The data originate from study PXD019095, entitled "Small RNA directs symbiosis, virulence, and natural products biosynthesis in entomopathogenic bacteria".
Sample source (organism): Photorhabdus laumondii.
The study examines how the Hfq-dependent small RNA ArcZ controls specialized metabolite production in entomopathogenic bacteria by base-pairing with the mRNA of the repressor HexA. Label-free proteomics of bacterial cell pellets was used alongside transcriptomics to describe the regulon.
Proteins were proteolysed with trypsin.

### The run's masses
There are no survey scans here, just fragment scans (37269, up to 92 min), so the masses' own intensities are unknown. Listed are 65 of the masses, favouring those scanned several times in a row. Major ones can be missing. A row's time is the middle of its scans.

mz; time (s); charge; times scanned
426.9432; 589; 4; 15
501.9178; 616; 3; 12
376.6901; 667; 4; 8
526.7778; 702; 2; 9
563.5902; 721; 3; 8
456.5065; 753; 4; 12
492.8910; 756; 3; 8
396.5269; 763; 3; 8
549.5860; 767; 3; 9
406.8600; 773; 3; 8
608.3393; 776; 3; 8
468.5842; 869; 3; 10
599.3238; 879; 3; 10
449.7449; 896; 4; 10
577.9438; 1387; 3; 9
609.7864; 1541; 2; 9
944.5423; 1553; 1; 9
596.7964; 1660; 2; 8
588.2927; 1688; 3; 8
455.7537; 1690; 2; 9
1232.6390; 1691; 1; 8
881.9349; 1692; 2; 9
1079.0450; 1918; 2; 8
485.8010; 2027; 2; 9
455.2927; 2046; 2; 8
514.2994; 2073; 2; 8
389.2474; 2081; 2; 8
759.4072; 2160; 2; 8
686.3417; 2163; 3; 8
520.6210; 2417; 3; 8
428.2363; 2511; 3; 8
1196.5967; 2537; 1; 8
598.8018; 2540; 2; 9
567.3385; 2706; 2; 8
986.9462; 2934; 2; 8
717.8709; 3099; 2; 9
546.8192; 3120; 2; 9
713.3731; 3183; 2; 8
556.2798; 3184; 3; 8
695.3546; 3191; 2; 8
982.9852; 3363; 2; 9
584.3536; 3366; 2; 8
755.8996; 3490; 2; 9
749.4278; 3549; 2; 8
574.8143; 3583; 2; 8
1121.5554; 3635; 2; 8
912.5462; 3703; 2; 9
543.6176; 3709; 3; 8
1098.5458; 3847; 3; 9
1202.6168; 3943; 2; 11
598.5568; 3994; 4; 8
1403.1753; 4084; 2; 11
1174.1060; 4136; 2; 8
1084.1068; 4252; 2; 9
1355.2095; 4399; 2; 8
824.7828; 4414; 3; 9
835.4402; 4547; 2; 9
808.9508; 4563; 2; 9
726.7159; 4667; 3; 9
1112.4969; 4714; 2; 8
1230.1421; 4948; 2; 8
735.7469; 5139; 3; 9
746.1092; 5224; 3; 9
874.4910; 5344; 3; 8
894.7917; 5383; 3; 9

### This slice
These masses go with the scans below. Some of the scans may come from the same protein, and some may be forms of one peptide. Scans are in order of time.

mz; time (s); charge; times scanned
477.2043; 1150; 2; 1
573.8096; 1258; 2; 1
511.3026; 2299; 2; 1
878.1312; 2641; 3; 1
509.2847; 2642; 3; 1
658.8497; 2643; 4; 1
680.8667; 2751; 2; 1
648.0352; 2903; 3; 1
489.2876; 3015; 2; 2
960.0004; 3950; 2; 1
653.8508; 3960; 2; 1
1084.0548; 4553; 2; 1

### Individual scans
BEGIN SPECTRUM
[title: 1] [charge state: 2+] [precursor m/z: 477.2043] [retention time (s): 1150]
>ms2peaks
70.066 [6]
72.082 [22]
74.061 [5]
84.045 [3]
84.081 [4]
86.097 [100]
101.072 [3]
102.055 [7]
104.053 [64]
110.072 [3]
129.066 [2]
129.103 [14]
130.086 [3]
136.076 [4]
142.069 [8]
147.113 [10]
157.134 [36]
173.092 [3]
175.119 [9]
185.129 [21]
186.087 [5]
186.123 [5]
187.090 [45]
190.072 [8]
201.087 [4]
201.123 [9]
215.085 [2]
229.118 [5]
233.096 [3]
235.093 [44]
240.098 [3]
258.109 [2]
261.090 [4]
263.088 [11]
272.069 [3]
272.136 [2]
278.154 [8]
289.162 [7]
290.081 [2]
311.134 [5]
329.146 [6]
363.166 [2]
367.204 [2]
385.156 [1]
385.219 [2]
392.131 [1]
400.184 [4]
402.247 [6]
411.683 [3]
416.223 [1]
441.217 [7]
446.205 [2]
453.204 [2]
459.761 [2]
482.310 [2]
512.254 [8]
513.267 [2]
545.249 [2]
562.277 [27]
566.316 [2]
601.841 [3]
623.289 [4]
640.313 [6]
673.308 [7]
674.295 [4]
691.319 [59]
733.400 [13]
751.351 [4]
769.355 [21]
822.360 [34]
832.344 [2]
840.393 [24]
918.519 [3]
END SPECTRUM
Candidate sequences:
1) MMEC(cam)LNR (almost certain, 99%)
Protein: Helix-turn-helix domain-containing protein (GPY51_24500, A0A6L9JSP2)
Fragment assignments:
- 175.119: y1
- 289.162: y2
- 402.247: y3
- 562.277: y4
- 691.319: y5
- 822.360: y6
- 411.683: y6++
- 263.088: b2
- 392.131: b3
- 272.136: y2-NH3
- 385.219: y3-NH3
- 545.249: y4-NH3
- 673.308: y5-H2O
- 674.295: y5-NH3
- 235.093: a2
- 233.096: internal ME-CO
- 261.090: internal ME
- 272.069: internal EC(cam)-H2O
- 290.081: internal EC(cam)
- 84.045: E-H2O immonium
- 86.097: L/I immonium
- 102.055: E immonium
- 104.053: M immonium

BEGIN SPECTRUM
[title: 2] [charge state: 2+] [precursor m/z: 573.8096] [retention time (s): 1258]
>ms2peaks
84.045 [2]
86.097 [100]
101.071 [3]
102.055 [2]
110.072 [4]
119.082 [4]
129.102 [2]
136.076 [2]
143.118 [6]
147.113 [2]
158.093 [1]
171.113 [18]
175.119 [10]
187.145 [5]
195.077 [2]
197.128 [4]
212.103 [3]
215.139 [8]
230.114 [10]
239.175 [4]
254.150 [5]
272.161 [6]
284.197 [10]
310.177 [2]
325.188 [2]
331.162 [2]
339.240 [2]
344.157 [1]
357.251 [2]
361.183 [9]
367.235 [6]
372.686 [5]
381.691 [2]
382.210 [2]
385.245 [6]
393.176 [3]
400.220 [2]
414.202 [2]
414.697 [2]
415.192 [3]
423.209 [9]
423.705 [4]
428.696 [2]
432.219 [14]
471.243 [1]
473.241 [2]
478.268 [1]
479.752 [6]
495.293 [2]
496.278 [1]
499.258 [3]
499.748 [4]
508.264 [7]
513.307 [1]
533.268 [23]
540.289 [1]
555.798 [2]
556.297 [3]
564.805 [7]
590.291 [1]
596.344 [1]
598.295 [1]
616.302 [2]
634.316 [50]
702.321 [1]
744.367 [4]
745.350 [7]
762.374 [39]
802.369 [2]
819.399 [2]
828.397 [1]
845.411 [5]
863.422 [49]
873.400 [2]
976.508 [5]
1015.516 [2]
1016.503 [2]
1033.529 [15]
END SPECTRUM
Candidate sequences:
1) LGLTQTTAGER (almost certain, 99%)
Protein: Helix-turn-helix domain-containing protein (GPY51_24500, A0A6L9JSP2)
Fragment assignments:
- 175.119: y1
- 361.183: y3
- 432.219: y4
- 533.268: y5
- 634.316: y6
- 762.374: y7
- 381.691: y7++
- 863.422: y8
- 976.508: y9
- 1033.529: y10
- 171.113: b2
- 284.197: b3
- 385.245: b4
- 513.307: b5
- 158.093: y1-NH3
- 344.157: y3-NH3
- 415.192: y4-NH3
- 616.302: y6-H2O
- 744.367: y7-H2O
- 745.350: y7-NH3
- 372.686: y7-H2O++
- 845.411: y8-H2O
- 423.209: y8-H2O++
- 423.705: y8-NH3++
- 479.752: y9-H2O++
- 1015.516: y10-H2O
- 1016.503: y10-NH3
- 508.264: y10-H2O++
- 367.235: b4-H2O
- 495.293: b5-H2O
- 496.278: b5-NH3
- 596.344: b6-H2O
- 143.118: a2
- 357.251: a4
- 564.805: prec-H2O++
- 187.145: internal LT-CO
- 197.128: internal LT-H2O
- 212.103: internal TQ-H2O
- 215.139: internal LT
- 230.114: internal TQ
- 254.150: internal GLT-H2O
- 272.161: internal GLT
- 331.162: internal TQT
- 400.220: internal GLTQ
- 84.045: E-H2O immonium
- 86.097: L/I immonium
- 101.071: Q immonium
- 102.055: E immonium

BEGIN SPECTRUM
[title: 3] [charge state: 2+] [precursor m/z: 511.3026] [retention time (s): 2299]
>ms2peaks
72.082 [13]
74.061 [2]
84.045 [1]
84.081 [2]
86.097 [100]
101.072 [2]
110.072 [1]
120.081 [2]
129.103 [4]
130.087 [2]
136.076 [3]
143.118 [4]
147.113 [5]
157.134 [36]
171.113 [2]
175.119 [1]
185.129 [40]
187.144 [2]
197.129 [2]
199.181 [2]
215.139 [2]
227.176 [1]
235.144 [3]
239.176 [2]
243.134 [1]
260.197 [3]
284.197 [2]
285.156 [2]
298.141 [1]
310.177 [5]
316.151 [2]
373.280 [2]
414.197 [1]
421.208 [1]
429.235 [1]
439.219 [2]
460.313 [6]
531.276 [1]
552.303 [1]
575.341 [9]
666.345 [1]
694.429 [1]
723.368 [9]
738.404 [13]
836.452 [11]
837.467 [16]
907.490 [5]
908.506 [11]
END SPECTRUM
Candidate sequences: unknown

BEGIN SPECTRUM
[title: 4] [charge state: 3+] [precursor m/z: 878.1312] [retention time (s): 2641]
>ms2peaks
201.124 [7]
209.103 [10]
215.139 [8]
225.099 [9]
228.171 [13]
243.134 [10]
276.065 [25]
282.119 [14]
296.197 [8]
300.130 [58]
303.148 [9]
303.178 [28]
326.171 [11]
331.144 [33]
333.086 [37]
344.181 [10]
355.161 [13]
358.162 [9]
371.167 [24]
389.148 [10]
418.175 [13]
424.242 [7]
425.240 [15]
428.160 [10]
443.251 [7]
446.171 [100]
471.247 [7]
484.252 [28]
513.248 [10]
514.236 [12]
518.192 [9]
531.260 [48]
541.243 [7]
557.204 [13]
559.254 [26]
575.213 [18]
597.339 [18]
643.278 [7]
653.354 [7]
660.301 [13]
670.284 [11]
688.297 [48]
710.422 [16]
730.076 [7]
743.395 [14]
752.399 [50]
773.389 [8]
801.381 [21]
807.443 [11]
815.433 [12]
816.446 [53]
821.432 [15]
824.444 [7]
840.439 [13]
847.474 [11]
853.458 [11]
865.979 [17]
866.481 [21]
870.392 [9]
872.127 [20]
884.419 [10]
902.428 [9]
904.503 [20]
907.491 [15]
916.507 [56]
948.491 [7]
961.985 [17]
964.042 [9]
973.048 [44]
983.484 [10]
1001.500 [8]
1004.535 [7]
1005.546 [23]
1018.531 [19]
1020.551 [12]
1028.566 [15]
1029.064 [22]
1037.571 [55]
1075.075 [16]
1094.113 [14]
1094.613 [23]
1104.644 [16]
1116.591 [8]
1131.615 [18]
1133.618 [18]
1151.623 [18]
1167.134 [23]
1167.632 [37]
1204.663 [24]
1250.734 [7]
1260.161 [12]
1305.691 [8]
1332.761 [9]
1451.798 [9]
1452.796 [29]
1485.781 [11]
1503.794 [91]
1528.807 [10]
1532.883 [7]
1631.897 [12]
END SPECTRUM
Candidate sequences:
1) LGC(cam)DIEITVKPTTAQTGHLILAHSG (almost certain, 99%)
Protein: Helix-turn-helix domain-containing protein (GPY51_24500, A0A6L9JSP2)
Fragment assignments:
- 300.130: y3
- 371.167: y4
- 484.252: y5
- 597.339: y6
- 710.422: y7
- 847.474: y8
- 424.242: y8++
- 904.503: y9
- 1005.546: y10
- 1133.618: y11
- 1305.691: y13
- 653.354: y13++
- 1503.794: y15
- 752.399: y15++
- 1631.897: y16
- 816.446: y16++
- 865.979: y17++
- 916.507: y18++
- 973.048: y19++
- 1037.571: y20++
- 1094.113: y21++
- 1151.623: y22++
- 821.432: y23+++
- 1260.161: y24++
- 840.439: y24+++
- 331.144: b3
- 446.171: b4
- 559.254: b5
- 688.297: b6
- 801.381: b7
- 902.428: b8
- 1001.500: b9
- 961.985: b18++
- 1018.531: b19++
- 1075.075: b20++
- 1131.615: b21++
- 1167.134: b22++
- 282.119: y3-H2O
- 1116.591: y11-NH3
- 1485.781: y15-H2O
- 743.395: y15-H2O++
- 807.443: y16-H2O++
- 907.491: y18-H2O++
- 964.042: y19-H2O++
- 1028.566: y20-H2O++
- 1029.064: y20-NH3++
- 428.160: b4-H2O
- 541.243: b5-H2O
- 670.284: b6-H2O
- 884.419: b8-H2O
- 983.484: b9-H2O
- 303.148: a3
- 418.175: a4
- 531.260: a5
- 660.301: a6
- 773.389: a7
- 872.127: prec-H2O+++
- 201.124: internal TV
- 209.103: internal AH
- 215.139: internal IT
- 225.099: internal HS
- 228.171: internal VK
- 243.134: internal IE
- 276.065: internal C(cam)D
- 326.171: internal EIT-H2O
- 333.086: internal GC(cam)D
- 344.181: internal EIT
- 358.162: internal DIE
- 389.148: internal C(cam)DI
- 443.251: internal EITV
- 471.247: internal DIEI
- 518.192: internal C(cam)DIE
- 866.481: y17++ iso1
- 1094.613: y21++ iso1
- 1167.632: b22++ iso1

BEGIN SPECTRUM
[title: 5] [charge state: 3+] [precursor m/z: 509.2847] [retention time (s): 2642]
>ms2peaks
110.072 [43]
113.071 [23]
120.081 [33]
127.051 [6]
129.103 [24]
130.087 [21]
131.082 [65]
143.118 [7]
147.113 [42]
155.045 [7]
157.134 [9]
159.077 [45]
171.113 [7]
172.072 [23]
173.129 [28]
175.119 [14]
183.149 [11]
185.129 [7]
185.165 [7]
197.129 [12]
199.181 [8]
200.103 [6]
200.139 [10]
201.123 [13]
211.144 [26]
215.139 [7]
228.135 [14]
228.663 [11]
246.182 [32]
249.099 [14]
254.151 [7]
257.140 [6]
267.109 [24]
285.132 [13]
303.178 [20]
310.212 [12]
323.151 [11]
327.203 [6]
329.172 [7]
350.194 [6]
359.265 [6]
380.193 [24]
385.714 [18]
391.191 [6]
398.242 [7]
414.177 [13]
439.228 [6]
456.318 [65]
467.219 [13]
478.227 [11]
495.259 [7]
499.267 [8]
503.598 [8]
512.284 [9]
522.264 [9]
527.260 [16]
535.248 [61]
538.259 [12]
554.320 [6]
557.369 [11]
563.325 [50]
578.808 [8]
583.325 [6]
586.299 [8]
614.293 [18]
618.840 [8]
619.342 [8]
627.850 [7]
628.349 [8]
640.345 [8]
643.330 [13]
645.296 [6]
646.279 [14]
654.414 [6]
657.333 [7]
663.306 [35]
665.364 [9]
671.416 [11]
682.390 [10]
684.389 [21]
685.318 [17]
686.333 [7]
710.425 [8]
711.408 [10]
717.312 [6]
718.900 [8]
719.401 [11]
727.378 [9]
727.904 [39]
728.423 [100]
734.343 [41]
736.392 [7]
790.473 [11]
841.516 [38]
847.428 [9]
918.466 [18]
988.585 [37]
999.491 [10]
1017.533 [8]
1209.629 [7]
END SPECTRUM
Candidate sequences:
1) ASLEHFIGNTPLVK (almost certain, 99%)
Protein: Cysteine synthase (cysM, A0A6L9JF48)
Fragment assignments:
- 147.113: y1
- 246.182: y2
- 359.265: y3
- 456.318: y4
- 228.663: y4++
- 557.369: y5
- 671.416: y6
- 841.516: y8
- 988.585: y9
- 563.325: y10++
- 627.850: y11++
- 684.389: y12++
- 727.904: y13++
- 159.077: b2
- 538.259: b5
- 129.103: y1-H2O
- 130.087: y1-NH3
- 327.203: y6-H2O++
- 710.425: y7-H2O
- 711.408: y7-NH3
- 554.320: y10-H2O++
- 618.840: y11-H2O++
- 718.900: y13-H2O++
- 254.151: b3-H2O
- 131.082: a2
- 143.118: internal IG-CO
- 171.113: internal IG
- 172.072: internal GN
- 173.129: internal SL-CO
- 183.149: internal PL-CO
- 201.123: internal SL
- 211.144: internal PL
- 249.099: internal EH-H2O
- 257.140: internal HF-CO
- 267.109: internal EH
- 285.132: internal HF
- 310.212: internal PLV
- 380.193: internal LEH
- 414.177: internal EHF
- 467.219: internal SLEH
- 527.260: internal LEHF
- 110.072: H immonium
- 120.081: F immonium
- 619.342: y11-H2O++ iso1
- 628.349: y11++ iso1
- 719.401: y13-H2O++ iso1

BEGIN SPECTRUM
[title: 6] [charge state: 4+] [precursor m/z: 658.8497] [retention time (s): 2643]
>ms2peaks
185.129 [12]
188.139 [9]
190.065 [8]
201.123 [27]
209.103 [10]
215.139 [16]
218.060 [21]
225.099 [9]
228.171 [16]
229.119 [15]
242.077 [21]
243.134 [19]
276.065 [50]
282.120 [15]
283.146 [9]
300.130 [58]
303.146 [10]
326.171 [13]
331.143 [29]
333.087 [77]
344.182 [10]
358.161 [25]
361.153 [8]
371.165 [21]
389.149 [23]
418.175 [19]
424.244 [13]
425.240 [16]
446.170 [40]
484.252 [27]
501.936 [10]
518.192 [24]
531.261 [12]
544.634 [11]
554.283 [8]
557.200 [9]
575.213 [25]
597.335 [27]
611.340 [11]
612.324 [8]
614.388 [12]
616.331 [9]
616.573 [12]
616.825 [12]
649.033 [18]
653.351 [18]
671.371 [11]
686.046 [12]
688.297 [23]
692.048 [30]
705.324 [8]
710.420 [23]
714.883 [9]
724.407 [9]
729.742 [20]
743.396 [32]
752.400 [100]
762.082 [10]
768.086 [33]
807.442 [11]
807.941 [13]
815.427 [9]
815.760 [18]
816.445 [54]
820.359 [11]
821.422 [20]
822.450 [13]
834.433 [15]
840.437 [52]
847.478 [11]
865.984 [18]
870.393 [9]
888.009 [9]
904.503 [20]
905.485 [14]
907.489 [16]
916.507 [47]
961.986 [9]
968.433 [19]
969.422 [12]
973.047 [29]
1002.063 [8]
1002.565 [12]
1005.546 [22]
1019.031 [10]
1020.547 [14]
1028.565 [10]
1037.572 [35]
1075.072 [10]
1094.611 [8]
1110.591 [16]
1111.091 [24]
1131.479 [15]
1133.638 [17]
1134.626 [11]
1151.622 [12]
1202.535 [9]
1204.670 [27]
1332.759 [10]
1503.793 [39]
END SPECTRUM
The same neutral mass as scan 4, in a different charge state and at about the same time. The peaks in common include that scan's y16++, y17++, y18++, y19++, y20++, y22++, y23+++ and y24+++.
Candidate sequences:
1) LGC(cam)DIEITVKPTTAQTGHLILAHSG (almost certain, 99%)
Protein: Helix-turn-helix domain-containing protein (GPY51_24500, A0A6L9JSP2)
Fragment assignments:
- 300.130: y3
- 371.165: y4
- 484.252: y5
- 597.335: y6
- 710.420: y7
- 847.478: y8
- 424.244: y8++
- 904.503: y9
- 1005.546: y10
- 653.351: y13++
- 1503.793: y15
- 752.400: y15++
- 501.936: y15+++
- 816.445: y16++
- 544.634: y16+++
- 865.984: y17++
- 916.507: y18++
- 611.340: y18+++
- 973.047: y19++
- 649.033: y19+++
- 1037.572: y20++
- 692.048: y20+++
- 729.742: y21+++
- 1151.622: y22++
- 768.086: y22+++
- 821.422: y23+++
- 616.331: y23++++
- 840.437: y24+++
- 331.143: b3
- 446.170: b4
- 688.297: b6
- 961.986: b18++
- 1075.072: b20++
- 282.120: y3-H2O
- 743.396: y15-H2O++
- 807.442: y16-H2O++
- 807.941: y16-NH3++
- 1028.565: y20-H2O++
- 303.146: a3
- 418.175: a4
- 185.129: internal LA
- 190.065: internal GC(cam)-CO
- 201.123: internal TV
- 209.103: internal AH
- 215.139: internal IT
- 218.060: internal GC(cam)
- 225.099: internal HS
- 228.171: internal VK
- 229.119: internal DI
- 243.134: internal IE
- 276.065: internal C(cam)D
- 326.171: internal EIT-H2O
- 333.087: internal GC(cam)D
- 344.182: internal EIT
- 358.161: internal DIE
- 389.149: internal C(cam)DI
- 518.192: internal C(cam)DIE
- 616.573: y23++++ iso1
- 616.825: y23++++ iso2

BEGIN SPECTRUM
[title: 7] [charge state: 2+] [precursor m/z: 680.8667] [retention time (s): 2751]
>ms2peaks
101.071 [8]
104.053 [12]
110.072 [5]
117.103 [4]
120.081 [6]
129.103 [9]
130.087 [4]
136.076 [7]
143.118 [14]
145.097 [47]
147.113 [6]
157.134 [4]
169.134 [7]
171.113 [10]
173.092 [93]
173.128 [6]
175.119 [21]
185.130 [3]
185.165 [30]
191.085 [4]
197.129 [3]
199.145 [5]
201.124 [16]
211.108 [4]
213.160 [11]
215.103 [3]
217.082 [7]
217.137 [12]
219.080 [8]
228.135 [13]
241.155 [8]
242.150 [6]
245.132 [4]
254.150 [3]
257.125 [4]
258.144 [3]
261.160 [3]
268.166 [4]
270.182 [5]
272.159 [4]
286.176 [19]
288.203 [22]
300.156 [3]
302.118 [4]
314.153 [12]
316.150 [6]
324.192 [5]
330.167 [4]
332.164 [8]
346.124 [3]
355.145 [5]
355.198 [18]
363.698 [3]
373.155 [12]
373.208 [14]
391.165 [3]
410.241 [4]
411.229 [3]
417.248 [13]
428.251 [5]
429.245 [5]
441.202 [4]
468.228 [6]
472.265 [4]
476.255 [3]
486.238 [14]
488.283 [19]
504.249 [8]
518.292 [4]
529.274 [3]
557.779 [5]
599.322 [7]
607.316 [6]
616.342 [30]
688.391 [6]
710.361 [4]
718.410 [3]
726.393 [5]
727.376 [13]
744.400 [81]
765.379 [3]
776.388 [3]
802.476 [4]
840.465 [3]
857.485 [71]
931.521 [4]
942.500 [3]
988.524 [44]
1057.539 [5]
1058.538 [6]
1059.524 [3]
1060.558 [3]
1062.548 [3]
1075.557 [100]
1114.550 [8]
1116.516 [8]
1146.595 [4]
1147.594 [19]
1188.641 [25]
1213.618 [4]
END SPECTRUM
Candidate sequences:
1) TALSMIQQAELR (almost certain, 99%)
Protein: Cysteine synthase (cysM, A0A6L9JF48)
Fragment assignments:
- 175.119: y1
- 288.203: y2
- 417.248: y3
- 488.283: y4
- 616.342: y5
- 744.400: y6
- 857.485: y7
- 429.245: y7++
- 988.524: y8
- 1075.557: y9
- 1188.641: y10
- 173.092: b2
- 286.176: b3
- 373.208: b4
- 504.249: b5
- 726.393: y6-H2O
- 363.698: y6-H2O++
- 840.465: y7-NH3
- 1057.539: y9-H2O
- 1058.538: y9-NH3
- 529.274: y9-H2O++
- 268.166: b3-H2O
- 355.198: b4-H2O
- 486.238: b5-H2O
- 599.322: b6-H2O
- 727.376: b7-H2O
- 145.097: a2
- 476.255: a5
- 157.134: internal AL-CO
- 173.128: internal LS-CO
- 185.130: internal AL
- 191.085: internal SM-CO
- 201.124: internal LS
- 217.137: internal MI-CO
- 219.080: internal SM
- 242.150: internal IQ
- 245.132: internal MI
- 254.150: internal ALS-H2O
- 257.125: internal QQ
- 272.159: internal ALS
- 314.153: internal LSM-H2O
- 332.164: internal LSM
- 101.071: Q immonium
- 104.053: M immonium
- 1059.524: y9-NH3 iso1

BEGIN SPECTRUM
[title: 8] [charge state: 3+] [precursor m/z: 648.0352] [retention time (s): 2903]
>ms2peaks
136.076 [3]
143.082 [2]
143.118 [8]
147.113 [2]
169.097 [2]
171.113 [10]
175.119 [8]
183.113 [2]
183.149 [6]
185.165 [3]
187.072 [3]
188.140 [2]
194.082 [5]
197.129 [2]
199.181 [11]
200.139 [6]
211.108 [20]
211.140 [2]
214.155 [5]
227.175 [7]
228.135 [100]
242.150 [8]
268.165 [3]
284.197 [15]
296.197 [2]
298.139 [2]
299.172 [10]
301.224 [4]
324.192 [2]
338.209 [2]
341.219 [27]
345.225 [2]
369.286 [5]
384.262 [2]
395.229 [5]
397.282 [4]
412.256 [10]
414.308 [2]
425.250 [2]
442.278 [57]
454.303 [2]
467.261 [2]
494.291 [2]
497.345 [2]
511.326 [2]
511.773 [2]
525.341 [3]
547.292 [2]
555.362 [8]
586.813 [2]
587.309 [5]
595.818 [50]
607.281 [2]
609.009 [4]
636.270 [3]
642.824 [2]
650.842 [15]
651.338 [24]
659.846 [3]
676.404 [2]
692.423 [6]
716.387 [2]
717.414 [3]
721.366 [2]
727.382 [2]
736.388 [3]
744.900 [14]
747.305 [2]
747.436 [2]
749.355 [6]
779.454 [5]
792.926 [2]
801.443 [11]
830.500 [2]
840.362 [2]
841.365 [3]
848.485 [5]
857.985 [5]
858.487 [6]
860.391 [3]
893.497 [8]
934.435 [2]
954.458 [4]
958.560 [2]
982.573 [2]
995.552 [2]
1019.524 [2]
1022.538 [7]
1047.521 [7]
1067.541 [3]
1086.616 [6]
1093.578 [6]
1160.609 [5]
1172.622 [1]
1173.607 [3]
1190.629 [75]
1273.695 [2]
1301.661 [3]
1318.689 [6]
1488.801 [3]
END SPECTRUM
Candidate sequences:
1) VQIIGLQPAENSHIPGIR (almost certain, 99%)
Protein: Cysteine synthase (cysM, A0A6L9JF48)
Fragment assignments:
- 175.119: y1
- 345.225: y3
- 442.278: y4
- 555.362: y5
- 692.423: y6
- 779.454: y7
- 893.497: y8
- 1022.538: y9
- 511.773: y9++
- 1093.578: y10
- 547.292: y10++
- 1190.629: y11
- 595.818: y11++
- 1318.689: y12
- 659.846: y12++
- 716.387: y13++
- 1488.801: y14
- 744.900: y14++
- 801.443: y15++
- 857.985: y16++
- 228.135: b2
- 341.219: b3
- 454.303: b4
- 511.326: b5
- 425.250: y4-NH3
- 1172.622: y11-H2O
- 1173.607: y11-NH3
- 586.813: y11-H2O++
- 587.309: y11-NH3++
- 1301.661: y12-NH3
- 650.842: y12-H2O++
- 651.338: y12-NH3++
- 736.388: y14-NH3++
- 792.926: y15-NH3++
- 211.108: b2-NH3
- 324.192: b3-NH3
- 200.139: a2
- 143.118: internal IG-CO
- 169.097: internal PA
- 171.113: internal IG
- 183.149: internal IP-CO
- 199.181: internal II-CO
- 211.140: internal IP
- 214.155: internal QI-CO
- 227.175: internal II
- 242.150: internal QI
- 268.165: internal IPG
- 284.197: internal IIG
- 298.139: internal PAE
- 299.172: internal GLQ
- 397.282: internal IIGL
- 412.256: internal QIIG
- 636.270: internal PAENSH
- 858.487: y16++ iso1
Further peaks fit a co-eluting peptide: GELFTATSSIIR/2 at m/z 647.85, with b2 187.072, y6 676.404, y7 747.436, y8 848.485, y9 995.552

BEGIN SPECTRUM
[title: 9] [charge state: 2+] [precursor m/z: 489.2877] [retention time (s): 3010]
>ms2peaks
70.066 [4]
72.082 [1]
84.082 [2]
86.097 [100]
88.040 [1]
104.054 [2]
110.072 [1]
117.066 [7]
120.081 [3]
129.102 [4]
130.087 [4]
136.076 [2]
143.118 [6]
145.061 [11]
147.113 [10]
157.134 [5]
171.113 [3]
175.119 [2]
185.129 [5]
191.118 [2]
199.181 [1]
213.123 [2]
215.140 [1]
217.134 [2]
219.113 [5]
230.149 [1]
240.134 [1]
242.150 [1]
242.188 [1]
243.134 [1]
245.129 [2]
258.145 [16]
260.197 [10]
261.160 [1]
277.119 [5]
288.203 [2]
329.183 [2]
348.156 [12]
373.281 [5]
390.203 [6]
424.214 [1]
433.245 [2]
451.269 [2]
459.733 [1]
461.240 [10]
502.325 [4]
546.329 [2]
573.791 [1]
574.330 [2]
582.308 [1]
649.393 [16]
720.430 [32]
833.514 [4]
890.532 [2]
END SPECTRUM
Candidate sequences:
1) SGLAFEIIK (almost certain, 99%)
Protein: Helix-turn-helix domain-containing protein (GPY51_24500, A0A6L9JSP2)
Fragment assignments:
- 147.113: y1
- 260.197: y2
- 373.281: y3
- 502.325: y4
- 649.393: y5
- 720.430: y6
- 833.514: y7
- 890.532: y8
- 145.061: b2
- 258.145: b3
- 329.183: b4
- 129.102: y1-H2O
- 130.087: y1-NH3
- 242.188: y2-H2O
- 240.134: b3-H2O
- 117.066: a2
- 230.149: a3
- 143.118: internal GL-CO
- 157.134: internal LA-CO
- 171.113: internal GL
- 185.129: internal LA
- 191.118: internal AF-CO
- 215.140: internal EI-CO
- 219.113: internal AF
- 242.150: internal GLA
- 243.134: internal EI
- 277.119: internal FE
- 348.156: internal AFE
- 390.203: internal FEI
- 461.240: internal LAFE
- 84.082: K-NH3 immonium
- 86.097: L/I immonium
- 120.081: F immonium

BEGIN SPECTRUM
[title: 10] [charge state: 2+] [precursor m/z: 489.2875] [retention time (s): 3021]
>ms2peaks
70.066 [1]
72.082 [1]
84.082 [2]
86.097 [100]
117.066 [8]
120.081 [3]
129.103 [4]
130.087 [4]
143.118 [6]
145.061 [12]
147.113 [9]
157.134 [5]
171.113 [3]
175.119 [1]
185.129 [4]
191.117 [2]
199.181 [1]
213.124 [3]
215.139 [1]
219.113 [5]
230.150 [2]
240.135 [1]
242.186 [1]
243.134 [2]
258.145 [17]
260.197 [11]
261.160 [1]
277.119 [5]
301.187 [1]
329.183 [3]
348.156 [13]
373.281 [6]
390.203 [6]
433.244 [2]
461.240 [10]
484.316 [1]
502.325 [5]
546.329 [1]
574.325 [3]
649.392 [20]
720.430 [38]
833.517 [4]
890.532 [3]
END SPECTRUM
The same precursor as scan 9 and at about the same time. Shared peaks include scan 9's y1, y2, y3, y4, y5, y6, y7 and y8.
Candidate sequences:
1) SGLAFEIIK (almost certain, 99%)
Protein: Helix-turn-helix domain-containing protein (GPY51_24500, A0A6L9JSP2)
Fragment assignments:
- 147.113: y1
- 260.197: y2
- 373.281: y3
- 502.325: y4
- 649.392: y5
- 720.430: y6
- 833.517: y7
- 890.532: y8
- 145.061: b2
- 258.145: b3
- 329.183: b4
- 129.103: y1-H2O
- 130.087: y1-NH3
- 242.186: y2-H2O
- 484.316: y4-H2O
- 240.135: b3-H2O
- 117.066: a2
- 230.150: a3
- 301.187: a4
- 143.118: internal GL-CO
- 157.134: internal LA-CO
- 171.113: internal GL
- 185.129: internal LA
- 191.117: internal AF-CO
- 215.139: internal EI-CO
- 219.113: internal AF
- 243.134: internal EI
- 277.119: internal FE
- 348.156: internal AFE
- 390.203: internal FEI
- 461.240: internal LAFE
- 84.082: K-NH3 immonium
- 86.097: L/I immonium
- 120.081: F immonium

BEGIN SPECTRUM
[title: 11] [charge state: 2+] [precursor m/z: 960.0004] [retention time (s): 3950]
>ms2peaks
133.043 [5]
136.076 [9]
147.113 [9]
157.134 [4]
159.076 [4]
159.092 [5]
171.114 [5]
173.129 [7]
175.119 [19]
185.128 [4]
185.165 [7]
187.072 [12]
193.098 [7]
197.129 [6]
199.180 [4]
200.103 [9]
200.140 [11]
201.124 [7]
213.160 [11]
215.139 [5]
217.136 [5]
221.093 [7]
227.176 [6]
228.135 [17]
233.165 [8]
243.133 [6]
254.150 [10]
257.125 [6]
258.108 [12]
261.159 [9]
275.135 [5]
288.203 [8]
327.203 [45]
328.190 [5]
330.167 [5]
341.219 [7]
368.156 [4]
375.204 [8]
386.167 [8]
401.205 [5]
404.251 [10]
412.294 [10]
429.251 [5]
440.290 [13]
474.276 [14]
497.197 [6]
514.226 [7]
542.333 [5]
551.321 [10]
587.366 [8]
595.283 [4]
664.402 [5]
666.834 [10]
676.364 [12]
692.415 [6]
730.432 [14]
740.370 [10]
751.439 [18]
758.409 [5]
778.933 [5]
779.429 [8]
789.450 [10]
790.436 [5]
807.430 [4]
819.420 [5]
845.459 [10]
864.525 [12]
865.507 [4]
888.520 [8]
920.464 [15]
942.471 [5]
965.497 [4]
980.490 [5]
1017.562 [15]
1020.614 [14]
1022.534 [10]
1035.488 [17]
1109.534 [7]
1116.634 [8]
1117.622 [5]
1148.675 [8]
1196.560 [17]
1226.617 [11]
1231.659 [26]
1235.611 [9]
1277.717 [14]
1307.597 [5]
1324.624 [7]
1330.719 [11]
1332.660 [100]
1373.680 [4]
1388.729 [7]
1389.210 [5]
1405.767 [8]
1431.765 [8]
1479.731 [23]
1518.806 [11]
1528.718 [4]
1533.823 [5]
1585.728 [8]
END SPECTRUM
Candidate sequences:
1) DAAQQQEQGVISLFGSIK (almost certain, 99%)
Protein: 5-bromo-4-chloroindolyl phosphate hydrolysis protein (GPY51_24105, A0A6L9JSH3)
Fragment assignments:
- 147.113: y1
- 404.251: y4
- 551.321: y5
- 664.402: y6
- 751.439: y7
- 864.525: y8
- 1020.614: y10
- 1148.675: y11
- 1277.717: y12
- 1405.767: y13
- 1533.823: y14
- 187.072: b2
- 258.108: b3
- 386.167: b4
- 514.226: b5
- 1388.729: y13-NH3
- 758.409: y14-H2O++
- 368.156: b4-H2O
- 497.197: b5-NH3
- 159.076: a2

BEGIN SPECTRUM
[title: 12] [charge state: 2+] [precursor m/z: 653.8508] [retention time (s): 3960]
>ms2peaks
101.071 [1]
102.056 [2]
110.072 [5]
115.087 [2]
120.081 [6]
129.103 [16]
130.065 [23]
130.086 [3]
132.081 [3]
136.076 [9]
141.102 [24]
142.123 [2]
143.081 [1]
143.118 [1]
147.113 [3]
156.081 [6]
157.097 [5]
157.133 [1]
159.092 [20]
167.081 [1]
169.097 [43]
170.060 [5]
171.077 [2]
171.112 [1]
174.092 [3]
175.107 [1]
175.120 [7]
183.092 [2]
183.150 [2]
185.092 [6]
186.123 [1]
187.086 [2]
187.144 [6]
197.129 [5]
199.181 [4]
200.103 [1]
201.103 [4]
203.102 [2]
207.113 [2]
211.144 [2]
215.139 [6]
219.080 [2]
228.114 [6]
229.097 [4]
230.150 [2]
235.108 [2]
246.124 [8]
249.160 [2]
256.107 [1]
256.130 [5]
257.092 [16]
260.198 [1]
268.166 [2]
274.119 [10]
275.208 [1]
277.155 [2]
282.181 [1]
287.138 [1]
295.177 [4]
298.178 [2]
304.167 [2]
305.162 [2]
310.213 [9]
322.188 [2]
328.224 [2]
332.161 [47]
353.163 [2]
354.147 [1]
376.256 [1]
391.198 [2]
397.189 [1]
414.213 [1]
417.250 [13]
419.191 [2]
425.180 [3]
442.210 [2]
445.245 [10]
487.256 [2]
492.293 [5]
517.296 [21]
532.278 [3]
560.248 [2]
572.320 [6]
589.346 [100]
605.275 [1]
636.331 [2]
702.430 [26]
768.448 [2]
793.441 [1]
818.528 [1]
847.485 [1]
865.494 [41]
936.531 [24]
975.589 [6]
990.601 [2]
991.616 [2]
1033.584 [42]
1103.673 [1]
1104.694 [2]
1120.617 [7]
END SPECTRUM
Candidate sequences:
1) WSPAYLPGIFR (almost certain, 99%)
Protein: Cysteine synthase (cysM, A0A6L9JF48)
Fragment assignments:
- 175.120: y1
- 322.188: y2
- 492.293: y4
- 589.346: y5
- 295.177: y5++
- 702.430: y6
- 865.494: y7
- 936.531: y8
- 1033.584: y9
- 517.296: y9++
- 1120.617: y10
- 274.119: b2
- 442.210: b4
- 605.275: b5
- 305.162: y2-NH3
- 572.320: y5-NH3
- 256.107: b2-H2O
- 353.163: b3-H2O
- 246.124: a2
- 414.213: a4
- 141.102: internal PA-CO
- 143.118: internal GI-CO
- 157.097: internal SP-CO
- 167.081: internal SP-H2O
- 169.097: internal PA
- 171.112: internal GI
- 183.150: internal LP-CO
- 185.092: internal SP
- 207.113: internal AY-CO
- 211.144: internal LP
- 235.108: internal AY
- 249.160: internal YL-CO
- 256.130: internal SPA
- 268.166: internal LPG
- 277.155: internal YL
- 332.161: internal PAY
- 419.191: internal SPAY
- 445.245: internal PAYL
- 120.081: F immonium
- 136.076: Y immonium
- 159.092: W immonium

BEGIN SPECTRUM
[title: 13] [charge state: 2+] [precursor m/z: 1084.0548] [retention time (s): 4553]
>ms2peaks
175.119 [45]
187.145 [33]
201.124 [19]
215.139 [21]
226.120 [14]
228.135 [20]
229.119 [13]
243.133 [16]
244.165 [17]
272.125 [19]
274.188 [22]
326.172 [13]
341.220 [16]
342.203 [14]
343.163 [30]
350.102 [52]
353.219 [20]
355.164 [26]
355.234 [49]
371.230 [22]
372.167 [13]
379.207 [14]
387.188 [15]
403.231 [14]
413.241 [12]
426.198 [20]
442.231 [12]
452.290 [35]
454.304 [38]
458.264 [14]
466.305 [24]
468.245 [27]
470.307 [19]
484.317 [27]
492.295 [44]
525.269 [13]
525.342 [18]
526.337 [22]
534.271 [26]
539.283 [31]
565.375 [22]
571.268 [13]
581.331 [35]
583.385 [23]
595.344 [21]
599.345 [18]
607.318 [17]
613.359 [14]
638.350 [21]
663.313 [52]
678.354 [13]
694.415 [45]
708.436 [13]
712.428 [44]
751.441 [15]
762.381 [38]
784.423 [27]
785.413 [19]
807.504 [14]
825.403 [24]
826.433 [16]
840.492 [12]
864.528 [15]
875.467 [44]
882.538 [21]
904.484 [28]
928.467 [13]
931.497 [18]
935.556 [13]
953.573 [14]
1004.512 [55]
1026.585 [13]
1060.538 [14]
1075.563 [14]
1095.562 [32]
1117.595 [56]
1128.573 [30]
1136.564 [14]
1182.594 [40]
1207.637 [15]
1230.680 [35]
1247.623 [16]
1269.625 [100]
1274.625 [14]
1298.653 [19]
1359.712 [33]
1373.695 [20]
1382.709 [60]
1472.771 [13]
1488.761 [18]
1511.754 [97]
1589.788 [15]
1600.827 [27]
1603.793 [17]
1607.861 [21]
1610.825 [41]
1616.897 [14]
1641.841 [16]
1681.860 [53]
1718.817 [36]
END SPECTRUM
Candidate sequences:
1) TIN(deam)GVAVEISSGNVFADLGFR (highly likely, 95%)
Protein: Helix-turn-helix domain-containing protein (GPY51_24500, A0A6L9JSP2)
Fragment assignments:
- 175.119: y1
- 379.207: y3
- 492.295: y4
- 607.318: y5
- 678.354: y6
- 1095.562: y10
- 1182.594: y11
- 1269.625: y12
- 1382.709: y13
- 1511.754: y14
- 1610.825: y15
- 1681.860: y16
- 215.139: b2
- 387.188: b4
- 785.413: b8
- 468.245: b5-H2O
- 539.283: b6-H2O
- 638.350: b7-H2O
- 187.145: a2
- 228.135: internal GVA
- 272.125: internal N(deam)GV
- 342.203: internal VEI
- 343.163: internal N(deam)GVA
- 413.241: internal AVEI

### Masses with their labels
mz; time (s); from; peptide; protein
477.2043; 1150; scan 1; MMEC(cam)LNR; Helix-turn-helix domain-containing protein (A0A6L9JSP2)
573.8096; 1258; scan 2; LGLTQTTAGER; Helix-turn-helix domain-containing protein (A0A6L9JSP2)
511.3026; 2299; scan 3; unlabelled; -
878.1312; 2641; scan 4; LGC(cam)DIEITVKPTTAQTGHLILAHSG; Helix-turn-helix domain-containing protein (A0A6L9JSP2)
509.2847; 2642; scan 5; ASLEHFIGNTPLVK; cysM
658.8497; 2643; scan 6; LGC(cam)DIEITVKPTTAQTGHLILAHSG; Helix-turn-helix domain-containing protein (A0A6L9JSP2)
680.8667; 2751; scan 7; TALSMIQQAELR; cysM
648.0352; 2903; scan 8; VQIIGLQPAENSHIPGIR; cysM
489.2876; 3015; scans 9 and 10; SGLAFEIIK; Helix-turn-helix domain-containing protein (A0A6L9JSP2)
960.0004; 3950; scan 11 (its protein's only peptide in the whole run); DAAQQQEQGVISLFGSIK; 5-bromo-4-chloroindolyl phosphate hydrolysis protein (A0A6L9JSH3) (rests on one peptide)
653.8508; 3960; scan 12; WSPAYLPGIFR; cysM
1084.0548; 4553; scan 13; TIN(deam)GVAVEISSGNVFADLGFR; Helix-turn-helix domain-containing protein (A0A6L9JSP2)

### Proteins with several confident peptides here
- Scans 1, 2, 4, 6, 9, 10 and 13: 5 peptides of Helix-turn-helix domain-containing protein (GPY51_24500, A0A6L9JSP2). These scans cover residues 5-25, 34-42, 47-57 and 81-112 of its 112 residues.
- Scans 5, 7, 8 and 12: 4 peptides of Cysteine synthase (cysM, A0A6L9JF48). These scans cover residues 2-15, 44-55, 193-210 and 212-222 of its 293 residues.